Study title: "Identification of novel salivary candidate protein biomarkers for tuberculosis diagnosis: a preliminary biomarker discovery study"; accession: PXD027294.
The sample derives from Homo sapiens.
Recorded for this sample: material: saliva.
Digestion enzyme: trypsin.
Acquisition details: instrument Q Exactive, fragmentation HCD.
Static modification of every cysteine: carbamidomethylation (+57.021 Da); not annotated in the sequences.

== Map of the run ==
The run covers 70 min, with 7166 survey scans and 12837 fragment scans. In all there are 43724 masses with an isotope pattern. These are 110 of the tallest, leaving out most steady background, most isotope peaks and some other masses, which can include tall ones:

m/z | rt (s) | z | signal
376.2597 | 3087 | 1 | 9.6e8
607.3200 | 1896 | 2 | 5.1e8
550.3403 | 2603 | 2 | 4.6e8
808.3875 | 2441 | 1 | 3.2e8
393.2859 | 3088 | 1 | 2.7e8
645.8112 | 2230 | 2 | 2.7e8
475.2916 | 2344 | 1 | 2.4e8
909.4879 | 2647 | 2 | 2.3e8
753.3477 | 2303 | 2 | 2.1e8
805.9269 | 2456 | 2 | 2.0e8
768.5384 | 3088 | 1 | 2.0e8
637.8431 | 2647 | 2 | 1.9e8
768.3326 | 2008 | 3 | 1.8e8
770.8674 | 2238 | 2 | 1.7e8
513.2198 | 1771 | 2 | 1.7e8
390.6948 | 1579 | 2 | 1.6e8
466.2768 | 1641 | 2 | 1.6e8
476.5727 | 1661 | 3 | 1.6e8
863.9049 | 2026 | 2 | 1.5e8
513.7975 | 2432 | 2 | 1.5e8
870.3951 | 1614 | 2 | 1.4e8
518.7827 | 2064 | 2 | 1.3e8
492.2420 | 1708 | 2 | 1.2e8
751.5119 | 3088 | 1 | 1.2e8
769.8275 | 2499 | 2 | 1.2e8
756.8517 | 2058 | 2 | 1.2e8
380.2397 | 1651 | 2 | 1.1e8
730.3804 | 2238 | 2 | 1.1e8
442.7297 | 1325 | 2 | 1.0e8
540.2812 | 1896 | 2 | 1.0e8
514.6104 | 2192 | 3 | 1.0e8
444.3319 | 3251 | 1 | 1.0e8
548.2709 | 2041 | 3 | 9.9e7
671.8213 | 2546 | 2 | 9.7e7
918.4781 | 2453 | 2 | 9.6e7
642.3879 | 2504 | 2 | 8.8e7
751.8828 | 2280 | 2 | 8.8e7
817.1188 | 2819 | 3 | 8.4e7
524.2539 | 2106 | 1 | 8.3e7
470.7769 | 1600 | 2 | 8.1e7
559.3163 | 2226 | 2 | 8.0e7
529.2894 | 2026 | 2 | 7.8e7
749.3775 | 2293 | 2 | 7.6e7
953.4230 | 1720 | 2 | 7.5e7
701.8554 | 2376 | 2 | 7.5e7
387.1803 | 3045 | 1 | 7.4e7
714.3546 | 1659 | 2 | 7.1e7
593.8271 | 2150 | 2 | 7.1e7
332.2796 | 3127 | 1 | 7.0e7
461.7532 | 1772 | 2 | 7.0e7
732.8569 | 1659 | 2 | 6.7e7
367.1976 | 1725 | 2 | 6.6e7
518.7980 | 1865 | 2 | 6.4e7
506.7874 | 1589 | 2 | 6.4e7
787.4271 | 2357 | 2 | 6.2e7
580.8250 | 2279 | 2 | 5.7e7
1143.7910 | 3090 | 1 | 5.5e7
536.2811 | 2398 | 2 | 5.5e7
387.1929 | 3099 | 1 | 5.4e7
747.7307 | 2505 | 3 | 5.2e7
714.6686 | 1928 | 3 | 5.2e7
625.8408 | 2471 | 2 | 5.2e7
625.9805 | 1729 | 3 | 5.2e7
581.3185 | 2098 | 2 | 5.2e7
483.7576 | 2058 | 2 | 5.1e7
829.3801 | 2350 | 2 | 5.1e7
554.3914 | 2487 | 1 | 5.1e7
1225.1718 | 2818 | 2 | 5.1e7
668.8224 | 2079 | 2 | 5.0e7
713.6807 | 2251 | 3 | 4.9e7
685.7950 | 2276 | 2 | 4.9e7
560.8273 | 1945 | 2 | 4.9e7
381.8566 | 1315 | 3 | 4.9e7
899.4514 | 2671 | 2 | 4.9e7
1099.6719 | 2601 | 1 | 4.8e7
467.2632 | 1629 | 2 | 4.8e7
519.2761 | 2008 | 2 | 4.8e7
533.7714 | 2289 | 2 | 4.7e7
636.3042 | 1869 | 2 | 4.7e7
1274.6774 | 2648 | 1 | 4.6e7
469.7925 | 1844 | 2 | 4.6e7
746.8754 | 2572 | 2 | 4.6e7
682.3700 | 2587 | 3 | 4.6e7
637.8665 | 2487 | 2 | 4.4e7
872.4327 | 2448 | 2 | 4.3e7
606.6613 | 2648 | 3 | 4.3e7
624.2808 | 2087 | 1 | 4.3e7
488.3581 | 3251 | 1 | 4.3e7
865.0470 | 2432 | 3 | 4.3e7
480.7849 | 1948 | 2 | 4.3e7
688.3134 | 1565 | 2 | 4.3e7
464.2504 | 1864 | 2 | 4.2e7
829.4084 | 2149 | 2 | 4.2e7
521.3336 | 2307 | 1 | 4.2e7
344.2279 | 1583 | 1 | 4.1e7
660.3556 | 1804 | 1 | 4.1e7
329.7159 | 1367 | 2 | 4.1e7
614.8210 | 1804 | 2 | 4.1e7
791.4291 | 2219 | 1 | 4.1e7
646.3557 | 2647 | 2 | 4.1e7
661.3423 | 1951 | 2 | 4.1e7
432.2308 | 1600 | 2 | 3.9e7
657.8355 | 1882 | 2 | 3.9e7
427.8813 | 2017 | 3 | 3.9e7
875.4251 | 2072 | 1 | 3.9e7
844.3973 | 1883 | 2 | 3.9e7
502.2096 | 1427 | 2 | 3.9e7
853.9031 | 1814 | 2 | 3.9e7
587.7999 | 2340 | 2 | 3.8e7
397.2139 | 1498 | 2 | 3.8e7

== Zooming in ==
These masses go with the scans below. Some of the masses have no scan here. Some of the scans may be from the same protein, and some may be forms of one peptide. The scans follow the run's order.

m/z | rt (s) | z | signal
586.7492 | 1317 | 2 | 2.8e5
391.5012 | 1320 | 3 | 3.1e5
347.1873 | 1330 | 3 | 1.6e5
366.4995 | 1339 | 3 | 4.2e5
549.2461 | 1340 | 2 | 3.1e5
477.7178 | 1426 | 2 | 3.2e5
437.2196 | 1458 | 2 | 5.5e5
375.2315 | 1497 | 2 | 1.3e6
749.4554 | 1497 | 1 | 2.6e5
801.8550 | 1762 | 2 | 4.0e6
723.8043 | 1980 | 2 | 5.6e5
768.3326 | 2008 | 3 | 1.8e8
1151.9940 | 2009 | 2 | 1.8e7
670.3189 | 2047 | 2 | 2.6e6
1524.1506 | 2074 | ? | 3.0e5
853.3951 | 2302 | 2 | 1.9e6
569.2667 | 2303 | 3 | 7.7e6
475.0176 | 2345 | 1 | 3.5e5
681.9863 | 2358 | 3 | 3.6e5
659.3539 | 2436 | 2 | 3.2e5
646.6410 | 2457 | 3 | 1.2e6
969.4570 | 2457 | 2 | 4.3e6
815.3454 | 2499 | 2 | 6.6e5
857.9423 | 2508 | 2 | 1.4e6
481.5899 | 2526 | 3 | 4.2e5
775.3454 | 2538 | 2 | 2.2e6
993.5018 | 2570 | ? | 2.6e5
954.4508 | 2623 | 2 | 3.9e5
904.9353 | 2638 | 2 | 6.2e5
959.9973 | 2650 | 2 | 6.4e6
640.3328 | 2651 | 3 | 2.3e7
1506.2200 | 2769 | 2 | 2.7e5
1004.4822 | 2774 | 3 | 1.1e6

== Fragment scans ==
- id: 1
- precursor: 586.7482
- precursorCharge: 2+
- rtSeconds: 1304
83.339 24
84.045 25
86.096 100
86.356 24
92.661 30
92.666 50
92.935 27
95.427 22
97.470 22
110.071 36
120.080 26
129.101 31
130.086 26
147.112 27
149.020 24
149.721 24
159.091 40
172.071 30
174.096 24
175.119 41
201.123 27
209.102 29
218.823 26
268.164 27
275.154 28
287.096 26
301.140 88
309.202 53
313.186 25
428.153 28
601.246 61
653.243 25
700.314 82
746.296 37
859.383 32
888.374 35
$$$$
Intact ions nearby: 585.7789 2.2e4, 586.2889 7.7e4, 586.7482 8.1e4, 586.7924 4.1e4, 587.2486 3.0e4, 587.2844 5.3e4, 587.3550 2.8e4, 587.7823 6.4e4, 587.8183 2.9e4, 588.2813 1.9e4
Best hit: GNDWVCEHR
Certainty: 99%
Alternatives: none found
Annotation: 700.31 [y5], 601.25 [y4], 175.12 [y1], 159.09 [immonium W], 110.07 [immonium H], 172.07 [b2], 287.10 [b3], 84.05 [immonium E-H2O]

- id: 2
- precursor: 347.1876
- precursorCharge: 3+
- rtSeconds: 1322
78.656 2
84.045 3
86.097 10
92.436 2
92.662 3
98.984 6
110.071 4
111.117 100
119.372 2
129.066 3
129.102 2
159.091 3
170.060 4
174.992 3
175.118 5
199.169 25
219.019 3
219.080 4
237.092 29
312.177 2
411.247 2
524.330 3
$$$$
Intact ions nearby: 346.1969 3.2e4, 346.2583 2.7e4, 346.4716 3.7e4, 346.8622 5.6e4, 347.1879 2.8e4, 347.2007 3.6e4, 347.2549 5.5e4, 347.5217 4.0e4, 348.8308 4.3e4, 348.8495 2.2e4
Best hit: QCGGILVHR
Certainty: 85%
Alternatives: none found
Annotation: 86.10 [immonium L/I], 175.12 [y1], 110.07 [immonium H], 524.33 [y4], 84.05 [immonium Q-NH3], 312.18 [y2], 411.25 [y3]

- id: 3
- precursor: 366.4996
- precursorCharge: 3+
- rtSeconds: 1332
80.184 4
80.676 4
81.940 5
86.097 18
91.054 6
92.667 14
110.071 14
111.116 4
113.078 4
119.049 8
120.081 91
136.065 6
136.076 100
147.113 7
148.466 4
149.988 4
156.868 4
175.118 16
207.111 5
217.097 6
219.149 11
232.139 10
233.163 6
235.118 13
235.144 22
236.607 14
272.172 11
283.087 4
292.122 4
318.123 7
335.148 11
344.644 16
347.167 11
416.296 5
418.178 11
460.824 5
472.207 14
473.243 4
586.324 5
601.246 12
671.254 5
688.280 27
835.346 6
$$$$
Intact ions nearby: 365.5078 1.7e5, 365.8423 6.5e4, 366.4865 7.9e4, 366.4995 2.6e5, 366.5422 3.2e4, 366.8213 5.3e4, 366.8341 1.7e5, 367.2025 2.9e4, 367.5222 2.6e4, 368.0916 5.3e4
Best hit: YVFSEHCR
Certainty: 99%
Alternatives: none found
Annotation: 136.08 [immonium Y], 120.08 [immonium F], 688.28 [y5], 235.14 [a2], 175.12 [y1], 344.64 [y5^2], 472.21 [y3], 110.07 [immonium H], 236.61 [y3^2], 601.25 [y4], 418.18 [y6^2], 335.15 [y2], 318.12 [y2-NH3], 835.35 [y6], 671.25 [y5-NH3], 292.12 [y4-H2O^2]

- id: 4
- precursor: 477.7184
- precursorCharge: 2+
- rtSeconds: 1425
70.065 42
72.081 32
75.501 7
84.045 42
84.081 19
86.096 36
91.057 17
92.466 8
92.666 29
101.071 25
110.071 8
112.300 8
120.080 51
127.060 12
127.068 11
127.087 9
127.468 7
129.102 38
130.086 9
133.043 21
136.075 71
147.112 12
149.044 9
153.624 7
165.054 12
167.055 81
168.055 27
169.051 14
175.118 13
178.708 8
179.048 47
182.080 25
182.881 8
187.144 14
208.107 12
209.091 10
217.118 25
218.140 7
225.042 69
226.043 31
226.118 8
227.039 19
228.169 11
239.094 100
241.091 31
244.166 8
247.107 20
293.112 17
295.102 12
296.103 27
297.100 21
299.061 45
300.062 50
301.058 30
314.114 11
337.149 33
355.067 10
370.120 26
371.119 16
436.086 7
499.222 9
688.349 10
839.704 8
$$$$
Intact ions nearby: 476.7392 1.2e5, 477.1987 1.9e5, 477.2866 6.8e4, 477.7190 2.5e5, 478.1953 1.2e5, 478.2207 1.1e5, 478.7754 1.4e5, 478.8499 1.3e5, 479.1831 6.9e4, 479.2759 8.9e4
Best hit: unknown

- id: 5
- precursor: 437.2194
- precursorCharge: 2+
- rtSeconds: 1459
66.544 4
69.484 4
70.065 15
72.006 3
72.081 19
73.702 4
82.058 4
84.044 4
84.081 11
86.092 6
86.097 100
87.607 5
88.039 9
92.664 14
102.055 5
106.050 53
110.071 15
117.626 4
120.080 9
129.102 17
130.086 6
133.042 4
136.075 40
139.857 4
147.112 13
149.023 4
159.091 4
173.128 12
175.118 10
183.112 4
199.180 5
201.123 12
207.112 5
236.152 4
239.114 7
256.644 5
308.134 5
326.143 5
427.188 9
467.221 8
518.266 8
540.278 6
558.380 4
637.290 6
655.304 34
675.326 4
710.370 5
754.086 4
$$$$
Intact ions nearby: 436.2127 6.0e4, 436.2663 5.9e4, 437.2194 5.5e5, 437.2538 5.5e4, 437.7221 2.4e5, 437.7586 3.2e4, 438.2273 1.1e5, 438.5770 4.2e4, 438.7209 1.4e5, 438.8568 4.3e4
Best hit: STHTLDLS
Certainty: 98%
Alternatives: none found
Annotation: 86.10 [immonium L/I], 106.05 [y1], 655.30 [b6], 110.07 [immonium H], 201.12 [y2-H2O], 427.19 [b4], 88.04 [y1-H2O], 467.22 [int HTLD], 239.11 [int TH], 540.28 [b5], 637.29 [b6-H2O], 326.14 [b3], 308.13 [b3-H2O]

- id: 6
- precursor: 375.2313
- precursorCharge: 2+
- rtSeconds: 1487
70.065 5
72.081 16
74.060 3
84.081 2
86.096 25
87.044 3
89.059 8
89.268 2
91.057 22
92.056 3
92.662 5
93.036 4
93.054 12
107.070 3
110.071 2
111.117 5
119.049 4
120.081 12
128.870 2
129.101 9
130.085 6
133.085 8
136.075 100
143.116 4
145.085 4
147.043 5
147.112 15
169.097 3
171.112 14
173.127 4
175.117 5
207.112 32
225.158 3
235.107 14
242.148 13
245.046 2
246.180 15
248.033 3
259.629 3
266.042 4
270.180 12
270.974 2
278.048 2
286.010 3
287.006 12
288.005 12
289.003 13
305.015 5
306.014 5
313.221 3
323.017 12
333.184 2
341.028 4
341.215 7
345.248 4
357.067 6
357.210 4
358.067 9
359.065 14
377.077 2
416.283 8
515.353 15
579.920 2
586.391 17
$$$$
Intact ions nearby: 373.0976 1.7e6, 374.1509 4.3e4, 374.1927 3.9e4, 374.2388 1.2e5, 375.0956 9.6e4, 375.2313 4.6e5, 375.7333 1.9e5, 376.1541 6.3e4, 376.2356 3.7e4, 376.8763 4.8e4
Best hit: LGVAYVK
Certainty: 95%
Alternatives: none found
Annotation: 136.08 [immonium Y], 86.10 [immonium L/I], 72.08 [immonium V], 147.11 [y1], 246.18 [y2], 171.11 [b2], 270.18 [b3], 129.10 [y1-H2O], 341.22 [b4], 130.09 [y1-NH3], 143.12 [a2], 313.22 [a4], 84.08 [immonium K-NH3]

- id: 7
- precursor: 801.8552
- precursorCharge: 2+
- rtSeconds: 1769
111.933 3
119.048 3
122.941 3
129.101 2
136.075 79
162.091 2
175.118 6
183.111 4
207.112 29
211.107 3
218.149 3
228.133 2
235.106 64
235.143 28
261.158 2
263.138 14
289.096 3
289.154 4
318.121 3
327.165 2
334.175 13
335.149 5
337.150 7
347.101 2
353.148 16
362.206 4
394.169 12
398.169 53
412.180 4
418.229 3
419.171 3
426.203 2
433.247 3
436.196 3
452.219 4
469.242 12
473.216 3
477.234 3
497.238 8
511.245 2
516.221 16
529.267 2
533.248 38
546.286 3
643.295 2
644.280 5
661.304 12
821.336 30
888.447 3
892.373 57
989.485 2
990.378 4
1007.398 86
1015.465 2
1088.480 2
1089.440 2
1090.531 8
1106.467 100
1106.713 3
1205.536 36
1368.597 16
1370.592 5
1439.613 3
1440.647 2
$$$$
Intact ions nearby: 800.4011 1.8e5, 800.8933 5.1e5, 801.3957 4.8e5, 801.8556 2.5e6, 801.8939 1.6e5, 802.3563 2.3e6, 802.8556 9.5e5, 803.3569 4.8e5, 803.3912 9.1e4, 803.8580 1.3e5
Best hit: YAYVVDACQPTCR
Certainty: 99%
Alternatives: none found
Annotation: 1106.47 [y9], 1007.40 [y8], 136.08 [immonium Y], 235.11 [b2], 892.37 [y7], 398.17 [b3], 533.25 [y4], 1205.54 [y10], 821.34 [y6], 207.11 [a2], 235.14 [int YV-CO], 516.22 [y4-NH3], 1368.60 [y11], 263.14 [int YV], 334.18 [int AYV], 469.24 [a4], 661.30 [y5], 497.24 [b4], 175.12 [y1], 644.28 [y5-NH3], 335.15 [y2], 990.38 [y8-NH3], 362.21 [int YVV], 477.23 [int YVVD], 289.10 [int CQ], 436.20 [y3], 419.17 [y3-NH3], 318.12 [y2-NH3], 643.30 [y5-H2O], 1089.44 [y9-NH3], 347.10 [int DAC], 327.17 [int QPT]

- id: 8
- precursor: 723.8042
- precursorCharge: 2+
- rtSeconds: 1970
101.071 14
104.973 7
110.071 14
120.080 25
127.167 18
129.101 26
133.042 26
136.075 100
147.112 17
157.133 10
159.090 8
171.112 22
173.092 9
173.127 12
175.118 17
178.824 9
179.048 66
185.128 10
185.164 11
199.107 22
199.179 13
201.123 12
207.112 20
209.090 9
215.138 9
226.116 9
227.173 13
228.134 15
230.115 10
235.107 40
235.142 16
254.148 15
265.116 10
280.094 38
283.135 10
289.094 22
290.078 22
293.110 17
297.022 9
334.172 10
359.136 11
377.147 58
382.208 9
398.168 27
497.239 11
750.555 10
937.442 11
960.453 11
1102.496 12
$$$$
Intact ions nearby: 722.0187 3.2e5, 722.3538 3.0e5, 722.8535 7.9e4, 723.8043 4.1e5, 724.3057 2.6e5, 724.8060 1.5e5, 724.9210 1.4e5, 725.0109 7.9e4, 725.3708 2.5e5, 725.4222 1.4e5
Against scan 7, this peptide measures about 156.10 Da lighter. Recurring here: scan 7's b2, b3 and b4. Moved by the same mass: that scan's y2 to 179.05 (y1 here), y3 to 280.09 (y2 here), y4 to 377.15 (y3 here).
Best hit: YAYVVDACQPTC
Certainty: 99%
Alternatives: none found
Annotation: 136.08 [immonium Y], 179.05 [y1], 377.15 [y3], 235.11 [b2], 280.09 [y2], 398.17 [b3], 133.04 [immonium C(cam)], 289.09 [int CQ], 171.11 [int PT-CO], 199.11 [int PT], 207.11 [a2], 101.07 [immonium Q], 497.24 [b4], 359.14 [y3-H2O], 334.17 [int AYV], 226.12 [int QP]

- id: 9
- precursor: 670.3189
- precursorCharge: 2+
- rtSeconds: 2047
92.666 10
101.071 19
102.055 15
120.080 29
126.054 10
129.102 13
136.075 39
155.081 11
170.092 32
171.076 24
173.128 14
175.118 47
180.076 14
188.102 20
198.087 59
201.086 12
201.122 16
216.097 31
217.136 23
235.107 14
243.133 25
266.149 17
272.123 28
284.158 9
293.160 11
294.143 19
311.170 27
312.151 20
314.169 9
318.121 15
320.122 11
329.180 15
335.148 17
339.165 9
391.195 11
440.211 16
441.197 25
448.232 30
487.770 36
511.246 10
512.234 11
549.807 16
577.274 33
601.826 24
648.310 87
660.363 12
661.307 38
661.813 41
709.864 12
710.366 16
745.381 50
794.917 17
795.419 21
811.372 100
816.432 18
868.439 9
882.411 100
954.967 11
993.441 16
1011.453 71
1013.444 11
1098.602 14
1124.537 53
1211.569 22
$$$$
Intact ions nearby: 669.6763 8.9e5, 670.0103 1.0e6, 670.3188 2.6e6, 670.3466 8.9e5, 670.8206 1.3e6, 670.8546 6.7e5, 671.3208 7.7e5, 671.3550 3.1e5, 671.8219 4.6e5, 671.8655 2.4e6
Best hit: QSLEAYAELCR
Certainty: 99%
Alternatives: none found
Annotation: 811.37 [y6], 882.41 [y7], 648.31 [y5], 1011.45 [y8], 198.09 [b2-H2O], 1124.54 [y9], 175.12 [y1], 661.81 [p-H2O^2 13C], 136.08 [immonium Y], 661.31 [p-H2O^2], 577.27 [y4], 216.10 [b2], 448.23 [y3], 311.17 [b3-H2O], 441.20 [b4-NH3], 243.13 [int LE], 1211.57 [y10], 188.10 [a2], 312.15 [b3-NH3], 101.07 [a1], 335.15 [y2], 440.21 [b4-H2O], 201.12 [int SL], 993.44 [y8-H2O], 329.18 [b3], 318.12 [y2-NH3], 102.06 [immonium E], 173.13 [int SL-CO], 235.11 [int AY], 201.09 [int EA], 512.23 [b5-NH3], 511.25 [b5-H2O], 314.17 [int LEA]

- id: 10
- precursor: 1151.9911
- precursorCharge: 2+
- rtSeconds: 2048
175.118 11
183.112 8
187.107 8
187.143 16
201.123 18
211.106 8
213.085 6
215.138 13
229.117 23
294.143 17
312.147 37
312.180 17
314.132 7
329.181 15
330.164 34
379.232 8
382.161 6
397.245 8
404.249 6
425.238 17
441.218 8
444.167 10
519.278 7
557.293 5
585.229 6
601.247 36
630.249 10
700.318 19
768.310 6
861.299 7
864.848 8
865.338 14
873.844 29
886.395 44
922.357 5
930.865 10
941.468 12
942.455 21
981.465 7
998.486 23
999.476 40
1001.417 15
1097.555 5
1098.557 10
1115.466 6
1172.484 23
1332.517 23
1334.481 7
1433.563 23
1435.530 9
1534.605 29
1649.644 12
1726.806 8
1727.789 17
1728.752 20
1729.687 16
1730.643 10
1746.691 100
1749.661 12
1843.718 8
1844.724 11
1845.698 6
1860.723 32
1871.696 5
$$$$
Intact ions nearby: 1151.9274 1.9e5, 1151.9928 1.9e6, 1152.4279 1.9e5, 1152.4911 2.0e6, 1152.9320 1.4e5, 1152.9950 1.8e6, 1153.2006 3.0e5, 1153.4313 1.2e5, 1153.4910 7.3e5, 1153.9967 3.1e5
Against scan 1, the neutral mass is about 1130.49 Da heavier. Recurring here: that scan's y1, y4 and y5.
Best hit: EVTINPDTTCGNDWVCEHR
Certainty: 99%
Alternatives: none found
Annotation: 1746.69 [y14], 886.40 [y6], 601.25 [y4], 330.16 [b3], 1860.72 [y15], 1534.61 [y12], 873.84 [y14^2], 229.12 [b2], 1433.56 [y11], 1172.48 [y9], 1332.52 [y10], 700.32 [y5], 201.12 [a2], 312.18 [y2], 425.24 [b4-H2O], 1729.69 [y14-NH3], 187.14 [int TI-CO], 1001.42 [y7], 329.18 [int TIN], 865.34 [y14-NH3^2], 215.14 [int TI], 1649.64 [y13], 175.12 [y1], 1844.72 [b16-H2O], 930.87 [y15^2], 864.85 [y14-H2O^2], 1843.72 [y15-NH3], 211.11 [b2-H2O], 441.22 [y3], 314.13 [int PDT], 213.09 [int PD], 1115.47 [y8], 922.36 [y15-NH3^2], 557.29 [b5]

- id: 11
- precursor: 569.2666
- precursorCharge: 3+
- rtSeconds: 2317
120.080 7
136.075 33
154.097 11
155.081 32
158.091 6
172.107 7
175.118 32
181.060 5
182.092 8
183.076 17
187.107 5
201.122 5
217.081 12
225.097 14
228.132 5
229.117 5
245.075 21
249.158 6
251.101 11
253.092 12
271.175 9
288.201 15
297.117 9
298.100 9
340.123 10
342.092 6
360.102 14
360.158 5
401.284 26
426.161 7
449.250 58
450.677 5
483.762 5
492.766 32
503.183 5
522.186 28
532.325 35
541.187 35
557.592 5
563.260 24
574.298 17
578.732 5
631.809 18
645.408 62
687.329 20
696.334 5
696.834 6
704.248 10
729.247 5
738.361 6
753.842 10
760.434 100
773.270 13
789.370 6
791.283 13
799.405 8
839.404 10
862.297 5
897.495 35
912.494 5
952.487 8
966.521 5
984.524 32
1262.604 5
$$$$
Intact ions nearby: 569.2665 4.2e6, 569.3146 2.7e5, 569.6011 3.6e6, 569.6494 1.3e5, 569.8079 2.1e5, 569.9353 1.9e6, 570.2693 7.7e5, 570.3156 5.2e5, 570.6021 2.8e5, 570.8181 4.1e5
Best hit: QADEDYSHDLMLLR
Certainty: 99%
Alternatives: none found
Annotation: 760.43 [y6], 645.41 [y5], 449.25 [y7^2], 541.19 [b5-H2O], 532.33 [y4], 897.50 [y7], 136.08 [immonium Y], 175.12 [y1], 984.52 [y8], 492.77 [y8^2], 522.19 [b9-H2O^2], 401.28 [y3], 563.26 [p-H2O^3], 245.08 [int DE], 687.33 [y11-H2O^2], 631.81 [y10^2], 183.08 [b2-NH3], 574.30 [y9^2], 288.20 [y2], 360.10 [int DED], 225.10 [int SH], 791.28 [b7-H2O], 253.09 [int HD], 217.08 [int DE-CO], 251.10 [int YS], 753.84 [y12^2], 704.25 [b6-H2O], 340.12 [int SHD], 297.12 [b3-H2O], 298.10 [b3-NH3], 271.18 [y2-NH3], 182.09 [b2-H2O], 172.11 [a2], 426.16 [b4-H2O], 696.83 [y11^2 13C], 789.37 [y13^2], 158.09 [y1-NH3], 342.09 [int DED-H2O], 483.76 [y8-H2O^2], 229.12 [int DL], 578.73 [b10-H2O^2], 696.33 [y11^2], 360.16 [int DLM], 503.18 [int DYSH], 1262.60 [y10], 966.52 [y8-H2O], 201.12 [int DL-CO]

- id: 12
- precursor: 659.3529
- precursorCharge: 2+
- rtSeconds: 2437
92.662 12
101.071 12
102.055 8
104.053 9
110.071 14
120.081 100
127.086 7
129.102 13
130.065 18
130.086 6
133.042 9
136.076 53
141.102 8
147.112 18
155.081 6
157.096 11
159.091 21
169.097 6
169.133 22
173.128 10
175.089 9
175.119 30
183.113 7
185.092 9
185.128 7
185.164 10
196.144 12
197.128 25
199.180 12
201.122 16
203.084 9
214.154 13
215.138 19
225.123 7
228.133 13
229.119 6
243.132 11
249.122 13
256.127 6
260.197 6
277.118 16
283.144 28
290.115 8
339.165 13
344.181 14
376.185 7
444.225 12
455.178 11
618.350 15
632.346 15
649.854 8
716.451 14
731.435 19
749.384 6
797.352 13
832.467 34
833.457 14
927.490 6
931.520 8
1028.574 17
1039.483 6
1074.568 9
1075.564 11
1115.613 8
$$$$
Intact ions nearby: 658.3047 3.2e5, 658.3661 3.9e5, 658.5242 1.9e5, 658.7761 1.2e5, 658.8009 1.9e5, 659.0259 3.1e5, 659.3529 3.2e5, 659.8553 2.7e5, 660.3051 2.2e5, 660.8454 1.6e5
Best hit: MASPVSITWAVR
Certainty: 99%
Alternatives: none found
Annotation: 832.47 [y7], 175.12 [y1], 159.09 [immonium W], 1028.57 [y9], 632.35 [y5], 104.05 [immonium M], 203.08 [b2], 175.09 [a2], 290.12 [b3], 931.52 [y8], 1115.61 [y10]

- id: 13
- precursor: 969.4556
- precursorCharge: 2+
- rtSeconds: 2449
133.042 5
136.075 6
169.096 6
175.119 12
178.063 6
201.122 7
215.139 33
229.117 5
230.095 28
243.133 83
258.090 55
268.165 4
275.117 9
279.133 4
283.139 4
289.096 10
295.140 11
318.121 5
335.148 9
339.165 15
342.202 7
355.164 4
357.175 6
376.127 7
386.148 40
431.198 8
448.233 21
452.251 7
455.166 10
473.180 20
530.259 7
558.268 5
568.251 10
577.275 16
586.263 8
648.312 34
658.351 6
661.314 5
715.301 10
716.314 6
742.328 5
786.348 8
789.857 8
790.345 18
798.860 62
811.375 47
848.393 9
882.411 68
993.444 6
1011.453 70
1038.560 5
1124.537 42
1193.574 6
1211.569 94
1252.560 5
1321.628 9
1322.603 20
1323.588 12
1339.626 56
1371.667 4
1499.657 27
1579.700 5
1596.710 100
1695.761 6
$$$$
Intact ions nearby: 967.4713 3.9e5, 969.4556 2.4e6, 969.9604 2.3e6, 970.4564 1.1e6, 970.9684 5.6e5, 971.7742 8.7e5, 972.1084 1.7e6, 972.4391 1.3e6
Against scan 9, this peptide measures about 598.27 Da heavier. Recurring here: that scan's y3, y4, y5, y6, y7, y8, y9 and y10.
Best hit: LEVPCQSLEAYAELCR
Certainty: 99%
Alternatives: none found
Annotation: 1596.71 [y13], 1211.57 [y10], 243.13 [b2], 1011.45 [y8], 882.41 [y7], 798.86 [y13^2], 1339.63 [y11], 258.09 [int PC], 811.38 [y6], 1124.54 [y9], 386.15 [int PCQ], 648.31 [y5], 215.14 [a2], 230.10 [int PC-CO], 1499.66 [y12], 448.23 [y3], 1322.60 [y11-NH3], 473.18 [int PCQS], 790.35 [y13-NH3^2], 577.28 [y4], 175.12 [y1], 289.10 [int CQ], 715.30 [int PCQSLE], 335.15 [y2], 848.39 [y14^2], 1321.63 [y11-H2O], 586.26 [int PCQSL], 789.86 [y13-H2O^2], 342.20 [b3], 201.12 [int SL], 376.13 [int CQS], 136.08 [immonium Y], 993.44 [y8-H2O], 133.04 [immonium C(cam)], 661.31 [y11-H2O^2], 318.12 [y2-NH3], 229.12 [int EV]

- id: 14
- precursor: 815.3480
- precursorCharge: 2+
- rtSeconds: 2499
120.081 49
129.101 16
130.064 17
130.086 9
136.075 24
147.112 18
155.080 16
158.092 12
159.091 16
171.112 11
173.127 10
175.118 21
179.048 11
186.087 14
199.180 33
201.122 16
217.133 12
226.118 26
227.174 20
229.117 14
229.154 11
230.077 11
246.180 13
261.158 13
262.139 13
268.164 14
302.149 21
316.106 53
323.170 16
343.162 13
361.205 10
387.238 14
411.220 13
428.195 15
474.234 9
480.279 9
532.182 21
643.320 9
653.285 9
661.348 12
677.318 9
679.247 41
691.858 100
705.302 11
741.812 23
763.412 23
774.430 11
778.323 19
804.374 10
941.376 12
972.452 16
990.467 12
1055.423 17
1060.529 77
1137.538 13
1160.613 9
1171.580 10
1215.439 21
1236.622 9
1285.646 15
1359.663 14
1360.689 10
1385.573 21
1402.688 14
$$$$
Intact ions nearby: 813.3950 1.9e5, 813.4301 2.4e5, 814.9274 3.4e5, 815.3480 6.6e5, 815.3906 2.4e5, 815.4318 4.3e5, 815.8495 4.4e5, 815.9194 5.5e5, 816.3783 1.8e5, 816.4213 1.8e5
Best hit: FPGLCNYVFSEHC
Certainty: 99%
Alternatives: none found
Annotation: 316.11 [y2], 120.08 [immonium F], 679.25 [y5], 136.08 [immonium Y], 741.81 [y12^2], 532.18 [y4], 1385.57 [y11], 302.15 [b3], 1215.44 [y9], 778.32 [y6], 1055.42 [y8], 428.20 [int PGLC], 268.16 [int PGL], 941.38 [y7], 217.13 [a2], 179.05 [y1], 705.30 [int PGLCNY]

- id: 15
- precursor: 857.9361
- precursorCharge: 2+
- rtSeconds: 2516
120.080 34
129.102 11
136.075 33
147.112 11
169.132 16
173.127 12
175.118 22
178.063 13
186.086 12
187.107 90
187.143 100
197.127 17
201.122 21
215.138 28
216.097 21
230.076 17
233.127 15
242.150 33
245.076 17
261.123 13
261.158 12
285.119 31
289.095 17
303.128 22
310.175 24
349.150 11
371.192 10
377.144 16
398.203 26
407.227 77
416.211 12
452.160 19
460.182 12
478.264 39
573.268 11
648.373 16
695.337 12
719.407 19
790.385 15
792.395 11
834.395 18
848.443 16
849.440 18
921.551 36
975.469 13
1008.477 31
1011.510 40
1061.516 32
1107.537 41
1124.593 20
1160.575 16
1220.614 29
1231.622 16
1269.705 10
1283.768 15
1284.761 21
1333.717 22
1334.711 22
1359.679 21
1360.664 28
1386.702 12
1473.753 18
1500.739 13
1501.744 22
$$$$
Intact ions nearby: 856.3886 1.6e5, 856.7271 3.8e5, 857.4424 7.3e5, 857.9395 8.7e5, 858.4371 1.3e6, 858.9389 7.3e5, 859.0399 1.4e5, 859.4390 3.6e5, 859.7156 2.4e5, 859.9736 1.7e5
Best hit: TLDGGFIYEAGLAPYK
Certainty: 99%
Alternatives: none found
Annotation: 187.14 [a2], 407.23 [y3], 1011.51 [y9], 478.26 [y4], 120.08 [immonium F], 136.08 [immonium Y], 242.15 [int AGL], 215.14 [b2], 310.18 [y2], 1501.74 [y14 13C], 1124.59 [y10], 719.41 [y7], 197.13 [b2-H2O], 230.08 [int DGG], 848.44 [y8], 648.37 [y6], 377.14 [int DGGF], 1500.74 [y14], 416.21 [y8-NH3^2], 129.10 [y1-H2O], 573.27 [b6-H2O], 147.11 [y1], 371.19 [int EAGL]

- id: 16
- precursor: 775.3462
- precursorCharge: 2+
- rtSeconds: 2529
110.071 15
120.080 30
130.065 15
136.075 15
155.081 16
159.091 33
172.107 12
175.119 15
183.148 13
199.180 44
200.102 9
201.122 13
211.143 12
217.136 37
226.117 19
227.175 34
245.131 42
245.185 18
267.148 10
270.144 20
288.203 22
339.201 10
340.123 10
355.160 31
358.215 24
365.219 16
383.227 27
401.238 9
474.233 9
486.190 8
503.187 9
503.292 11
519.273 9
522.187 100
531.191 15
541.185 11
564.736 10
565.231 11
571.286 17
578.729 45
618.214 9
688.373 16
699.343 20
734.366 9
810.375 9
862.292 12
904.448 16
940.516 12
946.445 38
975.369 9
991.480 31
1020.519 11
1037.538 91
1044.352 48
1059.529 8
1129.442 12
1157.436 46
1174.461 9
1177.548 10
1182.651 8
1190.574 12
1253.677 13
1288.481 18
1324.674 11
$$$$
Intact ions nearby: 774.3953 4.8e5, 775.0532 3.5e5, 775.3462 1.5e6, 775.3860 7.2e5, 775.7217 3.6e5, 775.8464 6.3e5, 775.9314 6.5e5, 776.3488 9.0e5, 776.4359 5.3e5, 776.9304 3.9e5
Best hit: QADEDYSHDLMLL
Certainty: 65%
Alternatives: none found
Annotation: 522.19 [b9-H2O^2], 1044.35 [b9-NH3], 1157.44 [b10-NH3], 578.73 [b10-H2O^2], 227.18 [y2-H2O], 991.48 [y8], 358.22 [y3-H2O], 1288.48 [b11-NH3], 245.19 [y2], 531.19 [b9^2], 110.07 [immonium H], 136.08 [immonium Y], 172.11 [a2], 541.19 [b5-H2O], 340.12 [int SHD], 503.19 [int DYSH], 1174.46 [b10], 200.10 [b2]

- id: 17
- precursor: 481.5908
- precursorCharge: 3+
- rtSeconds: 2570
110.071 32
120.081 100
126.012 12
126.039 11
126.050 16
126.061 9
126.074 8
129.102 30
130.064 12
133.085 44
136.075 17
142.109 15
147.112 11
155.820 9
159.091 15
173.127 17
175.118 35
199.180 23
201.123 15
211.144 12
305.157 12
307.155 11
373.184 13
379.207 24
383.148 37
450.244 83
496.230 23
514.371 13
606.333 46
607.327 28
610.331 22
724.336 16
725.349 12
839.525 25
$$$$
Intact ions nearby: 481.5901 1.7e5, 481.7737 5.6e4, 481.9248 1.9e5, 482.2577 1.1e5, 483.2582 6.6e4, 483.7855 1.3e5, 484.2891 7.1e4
Best hit: MNHLIDIGVAGFR
Certainty: 99%
Alternatives: none found
Annotation: 120.08 [immonium F], 450.24 [y4], 606.33 [y6], 383.15 [b3], 175.12 [y1], 110.07 [immonium H], 379.21 [y3], 496.23 [b4], 724.34 [b6], 305.16 [b5^2]

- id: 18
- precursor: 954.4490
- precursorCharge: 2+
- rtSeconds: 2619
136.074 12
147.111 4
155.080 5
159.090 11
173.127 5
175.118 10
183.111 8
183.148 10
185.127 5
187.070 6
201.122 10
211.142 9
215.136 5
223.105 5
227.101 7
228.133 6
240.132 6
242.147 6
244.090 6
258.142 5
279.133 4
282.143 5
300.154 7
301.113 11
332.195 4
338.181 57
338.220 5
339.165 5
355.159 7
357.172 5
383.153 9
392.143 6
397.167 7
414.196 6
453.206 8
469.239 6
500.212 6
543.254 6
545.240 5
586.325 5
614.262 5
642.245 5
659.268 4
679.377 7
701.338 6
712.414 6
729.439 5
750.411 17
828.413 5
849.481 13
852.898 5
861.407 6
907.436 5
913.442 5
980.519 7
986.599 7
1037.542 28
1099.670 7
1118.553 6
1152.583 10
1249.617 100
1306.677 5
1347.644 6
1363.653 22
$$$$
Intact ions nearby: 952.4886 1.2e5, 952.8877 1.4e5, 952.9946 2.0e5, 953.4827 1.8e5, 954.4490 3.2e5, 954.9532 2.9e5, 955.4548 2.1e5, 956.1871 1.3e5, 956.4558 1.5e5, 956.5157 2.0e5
Best hit: IGENMNPDGMVALLDYR
Certainty: 99%
Alternatives: none found
Annotation: 1249.62 [y11], 338.18 [y2], 1037.54 [y9], 1363.65 [y12], 750.41 [y6], 849.48 [y7], 136.07 [immonium Y], 301.11 [int GEN], 175.12 [y1], 1152.58 [y10], 453.21 [y3], 397.17 [b4-NH3], 980.52 [y8], 300.15 [b3], 679.38 [y5], 414.20 [b4], 500.21 [int PDGMV], 187.07 [int GE], 244.09 [int EN], 545.24 [b5], 642.25 [b6-NH3], 185.13 [int AL], 282.14 [b3-H2O]

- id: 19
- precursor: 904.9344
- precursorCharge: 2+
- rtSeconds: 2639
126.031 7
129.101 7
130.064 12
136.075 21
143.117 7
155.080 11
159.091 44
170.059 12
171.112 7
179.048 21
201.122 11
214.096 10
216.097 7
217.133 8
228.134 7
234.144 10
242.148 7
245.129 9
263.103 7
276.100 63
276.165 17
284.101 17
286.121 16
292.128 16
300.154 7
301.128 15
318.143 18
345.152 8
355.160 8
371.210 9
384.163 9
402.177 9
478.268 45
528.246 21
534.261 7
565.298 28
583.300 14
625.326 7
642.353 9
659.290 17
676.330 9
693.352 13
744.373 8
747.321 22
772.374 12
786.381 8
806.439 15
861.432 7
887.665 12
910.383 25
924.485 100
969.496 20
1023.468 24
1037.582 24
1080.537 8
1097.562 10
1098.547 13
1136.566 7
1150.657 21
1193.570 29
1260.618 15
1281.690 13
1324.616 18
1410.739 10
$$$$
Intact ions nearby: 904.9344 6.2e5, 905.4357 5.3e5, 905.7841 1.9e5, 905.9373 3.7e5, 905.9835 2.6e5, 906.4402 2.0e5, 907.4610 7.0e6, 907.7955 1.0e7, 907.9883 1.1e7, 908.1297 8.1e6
Best hit: WNTFYQYLQSPFSK
Certainty: 99%
Alternatives: none found
Annotation: 478.27 [y4], 159.09 [immonium W], 565.30 [y5], 136.08 [immonium Y], 969.50 [y8], 284.10 [b2-NH3], 1260.62 [y10], 806.44 [y7], 301.13 [b2], 693.35 [y6], 234.14 [y2], 1097.56 [y9], 384.16 [b3-H2O], 676.33 [y6-NH3], 402.18 [b3], 1080.54 [y9-NH3], 129.10 [y1-H2O]

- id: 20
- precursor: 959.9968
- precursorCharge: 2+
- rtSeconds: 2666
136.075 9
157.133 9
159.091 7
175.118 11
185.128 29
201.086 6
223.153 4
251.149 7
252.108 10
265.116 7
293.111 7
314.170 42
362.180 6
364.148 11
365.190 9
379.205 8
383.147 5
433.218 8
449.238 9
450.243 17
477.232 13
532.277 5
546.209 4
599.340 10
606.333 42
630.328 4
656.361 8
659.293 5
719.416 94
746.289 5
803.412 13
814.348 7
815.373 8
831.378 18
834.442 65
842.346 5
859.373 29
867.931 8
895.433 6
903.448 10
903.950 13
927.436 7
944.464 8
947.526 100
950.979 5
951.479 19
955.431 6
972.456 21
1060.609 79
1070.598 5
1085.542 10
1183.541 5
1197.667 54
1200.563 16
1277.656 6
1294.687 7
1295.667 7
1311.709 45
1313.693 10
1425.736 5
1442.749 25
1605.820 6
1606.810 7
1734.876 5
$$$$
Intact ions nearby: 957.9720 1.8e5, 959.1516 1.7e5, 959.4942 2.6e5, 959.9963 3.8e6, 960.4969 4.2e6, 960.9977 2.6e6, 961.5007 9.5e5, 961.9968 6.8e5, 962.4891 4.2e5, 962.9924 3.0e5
Relative to scan 17, this peptide measures about 476.23 Da heavier. The peaks in common include scan 17's y1, y3, y4 and y6. Moved by the same mass: that scan's b3 to 859.37 (b7 here), b4 to 972.46 (b8 here), b6 to 1200.56 (b10 here).
Best hit: IAEYMNHLIDIGVAGFR
Certainty: 99%
Alternatives: none found
Annotation: 947.53 [y9], 719.42 [y7], 1060.61 [y10], 834.44 [y8], 1197.67 [y11], 1311.71 [y12], 606.33 [y6], 314.17 [b3], 185.13 [b2], 859.37 [b7], 1442.75 [y13], 972.46 [b8], 951.48 [p-NH3^2], 831.38 [a7], 450.24 [y4], 1200.56 [b10], 903.95 [y16^2 13C], 803.41 [y14^2], 477.23 [b4], 175.12 [y1], 364.15 [int AEY], 252.11 [int NH], 599.34 [y11^2], 1085.54 [b9], 903.45 [y16^2], 449.24 [a4], 157.13 [a2], 136.08 [immonium Y], 365.19 [int NHL], 944.46 [a8], 379.21 [y3], 867.93 [y15^2], 656.36 [y12^2], 433.22 [y4-NH3], 1606.81 [y14 13C], 251.15 [int HL], 265.12 [int EY-CO], 293.11 [int EY], 1294.69 [y12-NH3], 955.43 [b8-NH3], 201.09 [int AE], 1605.82 [y14], 362.18 [y3-NH3], 842.35 [b7-NH3], 1425.74 [y13-NH3], 383.15 [int MNH], 1183.54 [b10-NH3], 950.98 [p-H2O^2], 223.15 [int HL-CO], 546.21 [int YMNH]

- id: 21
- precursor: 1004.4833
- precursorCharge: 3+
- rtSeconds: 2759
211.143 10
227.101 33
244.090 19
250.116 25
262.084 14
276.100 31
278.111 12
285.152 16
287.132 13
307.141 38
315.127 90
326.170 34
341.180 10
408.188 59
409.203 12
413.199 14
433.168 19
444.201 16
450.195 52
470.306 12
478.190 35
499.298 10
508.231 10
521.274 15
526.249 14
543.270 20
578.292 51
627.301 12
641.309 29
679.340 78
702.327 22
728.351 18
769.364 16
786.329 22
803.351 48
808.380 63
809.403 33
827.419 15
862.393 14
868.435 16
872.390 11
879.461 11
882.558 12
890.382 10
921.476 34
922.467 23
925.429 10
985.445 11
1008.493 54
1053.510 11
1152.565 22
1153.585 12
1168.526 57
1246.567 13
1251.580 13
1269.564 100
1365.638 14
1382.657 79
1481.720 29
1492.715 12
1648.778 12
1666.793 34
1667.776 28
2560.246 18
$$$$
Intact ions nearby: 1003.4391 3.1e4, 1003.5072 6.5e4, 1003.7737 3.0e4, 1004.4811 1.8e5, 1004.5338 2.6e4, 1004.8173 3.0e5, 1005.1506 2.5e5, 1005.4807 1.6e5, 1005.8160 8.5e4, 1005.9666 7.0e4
Best hit: AENYPEVSIDQVGQVLTCSLETGLTCK
Certainty: 99%
Alternatives: none found
Annotation: 1269.56 [y11], 315.13 [b3], 1382.66 [y12], 679.34 [y6], 808.38 [y7], 408.19 [y3], 1168.53 [y10], 1008.49 [y9], 450.20 [a4], 578.29 [y5], 803.35 [b7], 307.14 [y2], 478.19 [b4], 1666.79 [y15], 326.17 [int PEV], 227.10 [int PE], 1481.72 [y13], 641.31 [int PEVSID], 250.12 [int NY-CO], 786.33 [b7-NH3], 244.09 [int EN], 285.15 [int QVG], 521.27 [y4], 262.08 [int TC], 1365.64 [y12-NH3], 862.39 [a8], 413.20 [int PEVS], 287.13 [a3], 278.11 [int NY], 1648.78 [y15-H2O], 890.38 [b8]

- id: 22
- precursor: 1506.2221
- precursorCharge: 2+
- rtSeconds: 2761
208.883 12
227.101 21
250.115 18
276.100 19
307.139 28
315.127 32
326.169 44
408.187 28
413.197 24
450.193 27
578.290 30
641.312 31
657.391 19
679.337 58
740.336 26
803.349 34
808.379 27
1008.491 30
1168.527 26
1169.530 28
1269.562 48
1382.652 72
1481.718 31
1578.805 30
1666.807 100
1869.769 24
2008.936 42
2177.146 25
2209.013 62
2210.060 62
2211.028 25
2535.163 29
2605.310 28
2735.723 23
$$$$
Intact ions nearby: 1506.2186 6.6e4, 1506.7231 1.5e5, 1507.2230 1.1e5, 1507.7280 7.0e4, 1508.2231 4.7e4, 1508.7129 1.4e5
The same neutral mass as scan 21, in a different charge state and at about the same time. Recurring here: scan 21's y6, y7, y9, y10, y11, y12, y13 and y15.
Best hit: AENYPEVSIDQVGQVLTCSLETGLTCK
Certainty: 99%
Alternatives: none found
Annotation: 1666.81 [y15], 1382.65 [y12], 679.34 [y6], 1269.56 [y11], 326.17 [int PEV], 2008.94 [y18], 803.35 [b7], 315.13 [b3], 1481.72 [y13], 641.31 [int PEVSID], 1008.49 [y9], 578.29 [y5], 408.19 [y3], 307.14 [y2], 1169.53 [y10 13C], 808.38 [y7], 1168.53 [y10], 413.20 [int PEVS], 227.10 [int PE]

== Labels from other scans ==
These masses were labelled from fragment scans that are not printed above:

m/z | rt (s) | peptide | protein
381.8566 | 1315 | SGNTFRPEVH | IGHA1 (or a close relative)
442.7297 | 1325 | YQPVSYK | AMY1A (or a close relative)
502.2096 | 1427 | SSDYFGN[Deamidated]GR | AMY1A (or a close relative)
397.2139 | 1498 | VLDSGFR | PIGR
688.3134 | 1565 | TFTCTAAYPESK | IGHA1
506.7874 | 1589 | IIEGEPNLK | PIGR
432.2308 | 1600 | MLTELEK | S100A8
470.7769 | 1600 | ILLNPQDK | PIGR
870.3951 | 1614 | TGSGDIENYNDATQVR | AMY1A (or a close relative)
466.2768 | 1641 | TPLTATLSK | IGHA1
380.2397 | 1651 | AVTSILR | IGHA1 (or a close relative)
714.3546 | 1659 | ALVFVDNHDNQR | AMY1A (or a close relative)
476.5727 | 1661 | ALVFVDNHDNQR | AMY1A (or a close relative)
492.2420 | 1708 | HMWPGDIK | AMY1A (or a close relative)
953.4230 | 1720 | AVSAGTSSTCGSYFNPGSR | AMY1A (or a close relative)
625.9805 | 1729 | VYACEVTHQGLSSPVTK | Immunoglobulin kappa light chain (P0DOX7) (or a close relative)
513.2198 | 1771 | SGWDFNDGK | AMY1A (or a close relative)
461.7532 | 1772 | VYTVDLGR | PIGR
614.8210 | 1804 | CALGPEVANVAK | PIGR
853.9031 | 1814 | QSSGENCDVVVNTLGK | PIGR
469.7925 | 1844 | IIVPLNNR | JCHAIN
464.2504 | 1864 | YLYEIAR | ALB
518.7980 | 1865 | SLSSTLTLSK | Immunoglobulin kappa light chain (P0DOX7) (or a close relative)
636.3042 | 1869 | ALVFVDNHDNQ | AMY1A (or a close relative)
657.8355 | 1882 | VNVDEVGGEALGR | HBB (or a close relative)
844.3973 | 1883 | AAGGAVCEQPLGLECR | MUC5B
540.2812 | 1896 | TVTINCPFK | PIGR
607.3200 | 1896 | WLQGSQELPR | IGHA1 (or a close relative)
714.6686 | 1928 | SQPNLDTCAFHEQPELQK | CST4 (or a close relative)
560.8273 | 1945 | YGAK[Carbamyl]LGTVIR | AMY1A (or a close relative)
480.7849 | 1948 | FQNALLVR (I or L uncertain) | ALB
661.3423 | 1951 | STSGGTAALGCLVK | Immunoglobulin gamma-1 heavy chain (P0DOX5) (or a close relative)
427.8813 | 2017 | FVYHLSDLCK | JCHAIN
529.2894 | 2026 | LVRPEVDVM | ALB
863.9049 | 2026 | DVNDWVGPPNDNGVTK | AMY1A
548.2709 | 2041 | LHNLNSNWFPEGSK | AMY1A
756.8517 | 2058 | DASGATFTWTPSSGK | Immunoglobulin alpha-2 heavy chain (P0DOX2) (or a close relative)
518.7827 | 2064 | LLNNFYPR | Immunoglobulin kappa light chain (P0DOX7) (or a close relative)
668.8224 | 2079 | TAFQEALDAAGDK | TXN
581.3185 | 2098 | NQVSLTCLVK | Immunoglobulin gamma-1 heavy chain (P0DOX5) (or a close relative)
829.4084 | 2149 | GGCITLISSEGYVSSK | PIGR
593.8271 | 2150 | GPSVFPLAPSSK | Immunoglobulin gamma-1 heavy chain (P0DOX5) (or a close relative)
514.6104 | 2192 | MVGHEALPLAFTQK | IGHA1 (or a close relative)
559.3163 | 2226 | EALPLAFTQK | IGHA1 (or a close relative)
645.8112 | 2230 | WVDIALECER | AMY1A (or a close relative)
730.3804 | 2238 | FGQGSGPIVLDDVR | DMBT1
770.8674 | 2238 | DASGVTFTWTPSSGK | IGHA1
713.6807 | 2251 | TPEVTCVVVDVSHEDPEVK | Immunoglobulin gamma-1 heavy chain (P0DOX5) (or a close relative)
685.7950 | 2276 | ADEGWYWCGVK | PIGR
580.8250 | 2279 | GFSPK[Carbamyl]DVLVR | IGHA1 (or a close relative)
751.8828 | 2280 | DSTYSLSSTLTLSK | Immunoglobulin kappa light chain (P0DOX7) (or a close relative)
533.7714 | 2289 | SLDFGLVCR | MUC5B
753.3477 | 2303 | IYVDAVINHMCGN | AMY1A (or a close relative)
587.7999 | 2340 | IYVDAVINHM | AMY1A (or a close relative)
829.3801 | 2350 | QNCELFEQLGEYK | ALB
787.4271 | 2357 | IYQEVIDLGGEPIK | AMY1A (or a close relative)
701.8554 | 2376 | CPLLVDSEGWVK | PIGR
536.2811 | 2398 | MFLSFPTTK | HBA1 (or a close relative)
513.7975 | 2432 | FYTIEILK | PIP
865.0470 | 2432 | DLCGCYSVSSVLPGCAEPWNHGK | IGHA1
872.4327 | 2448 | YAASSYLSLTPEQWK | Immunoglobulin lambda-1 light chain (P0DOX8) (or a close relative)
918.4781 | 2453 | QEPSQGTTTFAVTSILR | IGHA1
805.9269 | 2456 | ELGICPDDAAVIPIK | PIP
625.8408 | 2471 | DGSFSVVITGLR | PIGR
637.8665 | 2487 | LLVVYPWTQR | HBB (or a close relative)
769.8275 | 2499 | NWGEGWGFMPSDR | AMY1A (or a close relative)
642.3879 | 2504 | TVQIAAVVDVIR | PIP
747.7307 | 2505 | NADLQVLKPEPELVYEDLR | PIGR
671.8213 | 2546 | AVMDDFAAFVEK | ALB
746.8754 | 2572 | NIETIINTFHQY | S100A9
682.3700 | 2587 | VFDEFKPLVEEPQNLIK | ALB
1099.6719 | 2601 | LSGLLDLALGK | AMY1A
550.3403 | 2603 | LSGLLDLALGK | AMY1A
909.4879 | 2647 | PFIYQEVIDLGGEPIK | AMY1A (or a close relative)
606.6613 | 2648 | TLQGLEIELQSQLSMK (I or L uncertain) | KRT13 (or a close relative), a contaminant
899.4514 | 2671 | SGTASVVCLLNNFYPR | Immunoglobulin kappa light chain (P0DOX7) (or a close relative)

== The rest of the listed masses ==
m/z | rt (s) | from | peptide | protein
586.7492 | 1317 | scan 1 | GNDWVCEHR | AMY1A (or a close relative)
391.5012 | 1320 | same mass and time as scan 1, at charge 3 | GNDWVCEHR | AMY1A (or a close relative)
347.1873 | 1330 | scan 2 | QCGGILVHR | KLK1
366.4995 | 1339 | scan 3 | YVFSEHCR | MUC5B
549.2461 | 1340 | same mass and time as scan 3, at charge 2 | YVFSEHCR | MUC5B
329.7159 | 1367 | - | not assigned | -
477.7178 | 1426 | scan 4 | not assigned | -
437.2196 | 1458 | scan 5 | STHTLDLS | LGALS3BP (or a close relative)
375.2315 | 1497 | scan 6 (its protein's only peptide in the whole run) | LGVAYVK | ADAM20 (rests on one peptide)
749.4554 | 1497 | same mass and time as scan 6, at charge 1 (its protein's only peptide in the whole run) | LGVAYVK | ADAM20 (rests on one peptide)
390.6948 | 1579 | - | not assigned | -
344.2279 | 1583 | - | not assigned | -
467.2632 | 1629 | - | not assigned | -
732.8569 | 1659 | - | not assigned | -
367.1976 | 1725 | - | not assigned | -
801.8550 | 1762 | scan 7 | YAYVVDACQPTCR | MUC5B
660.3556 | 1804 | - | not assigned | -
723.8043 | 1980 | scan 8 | YAYVVDACQPTC | MUC5B
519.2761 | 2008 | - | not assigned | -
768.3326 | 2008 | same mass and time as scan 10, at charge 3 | EVTINPDTTCGNDWVCEHR | AMY1A (or a close relative)
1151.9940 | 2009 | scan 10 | EVTINPDTTCGNDWVCEHR | AMY1A (or a close relative)
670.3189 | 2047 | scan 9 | QSLEAYAELCR | MUC5B
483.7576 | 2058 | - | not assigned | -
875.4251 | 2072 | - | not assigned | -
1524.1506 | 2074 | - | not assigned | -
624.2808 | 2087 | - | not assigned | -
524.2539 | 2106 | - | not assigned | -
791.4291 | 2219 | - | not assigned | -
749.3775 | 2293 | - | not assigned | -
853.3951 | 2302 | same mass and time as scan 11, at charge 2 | QADEDYSHDLMLLR | KLK1
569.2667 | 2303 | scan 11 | QADEDYSHDLMLLR | KLK1
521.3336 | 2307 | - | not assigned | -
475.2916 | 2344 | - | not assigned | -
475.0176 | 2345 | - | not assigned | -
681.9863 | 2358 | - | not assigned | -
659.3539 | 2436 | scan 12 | MASPVSITWAVR | KLK11
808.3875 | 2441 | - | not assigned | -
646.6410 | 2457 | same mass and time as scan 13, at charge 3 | LEVPCQSLEAYAELCR | MUC5B
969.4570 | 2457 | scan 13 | LEVPCQSLEAYAELCR | MUC5B
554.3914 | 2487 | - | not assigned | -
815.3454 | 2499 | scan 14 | FPGLCNYVFSEHC | MUC5B (or a close relative)
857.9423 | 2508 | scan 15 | TLDGGFIYEAGLAPYK | LTF
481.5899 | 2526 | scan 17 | MNHLIDIGVAGFR | AMY1A (or a close relative)
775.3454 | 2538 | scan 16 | QADEDYSHDLMLL (uncertain) | KLK1, if the peptide is right
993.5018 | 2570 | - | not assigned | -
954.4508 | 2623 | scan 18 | IGENMNPDGMVALLDYR | TPT1
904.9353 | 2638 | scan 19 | WNTFYQYLQSPFSK | LEG1
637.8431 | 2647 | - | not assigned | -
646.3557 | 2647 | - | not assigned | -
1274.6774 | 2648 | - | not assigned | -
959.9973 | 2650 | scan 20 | IAEYMNHLIDIGVAGFR | AMY1A (or a close relative)
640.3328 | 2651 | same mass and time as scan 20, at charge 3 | IAEYMNHLIDIGVAGFR | AMY1A (or a close relative)
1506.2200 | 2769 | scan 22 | AENYPEVSIDQVGQVLTCSLETGLTCK | MUC5B
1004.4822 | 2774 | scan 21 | AENYPEVSIDQVGQVLTCSLETGLTCK | MUC5B
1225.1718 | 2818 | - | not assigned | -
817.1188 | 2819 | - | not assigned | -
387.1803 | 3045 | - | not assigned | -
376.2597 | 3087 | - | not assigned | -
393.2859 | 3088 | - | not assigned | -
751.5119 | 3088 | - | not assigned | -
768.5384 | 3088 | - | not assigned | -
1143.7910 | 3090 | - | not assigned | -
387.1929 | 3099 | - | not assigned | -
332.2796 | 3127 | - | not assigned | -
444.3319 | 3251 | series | likely a PEG-type polymer or detergent, in a series 44.026 Da apart in neutral mass | -
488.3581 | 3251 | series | likely a PEG-type polymer or detergent, in a series 44.026 Da apart in neutral mass | -

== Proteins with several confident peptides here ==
- Scans 1, 10, 17 and 20: 4 peptides of Alpha-amylase 1A (AMY1A, P0DUB6). These scans cover residues 194-210 and 384-402 of its 511 residues. Each could also come from a close relative.
- Scans 2 and 11: 2 peptides of Kallikrein-1 (KLK1, P06870). These scans cover residues 49-57 and 112-125 of its 262 residues. Scan 16 may belong here too.
- Scans 3, 7, 8, 9, 13, 14, 21 and 22: 7 peptides of Mucin-5B (MUC5B, Q9HC84). These scans cover residues 95-108, 701-713, 1832-1858 and 5324-5339 of its 5762 residues. 1 of the peptides could also come from a close relative.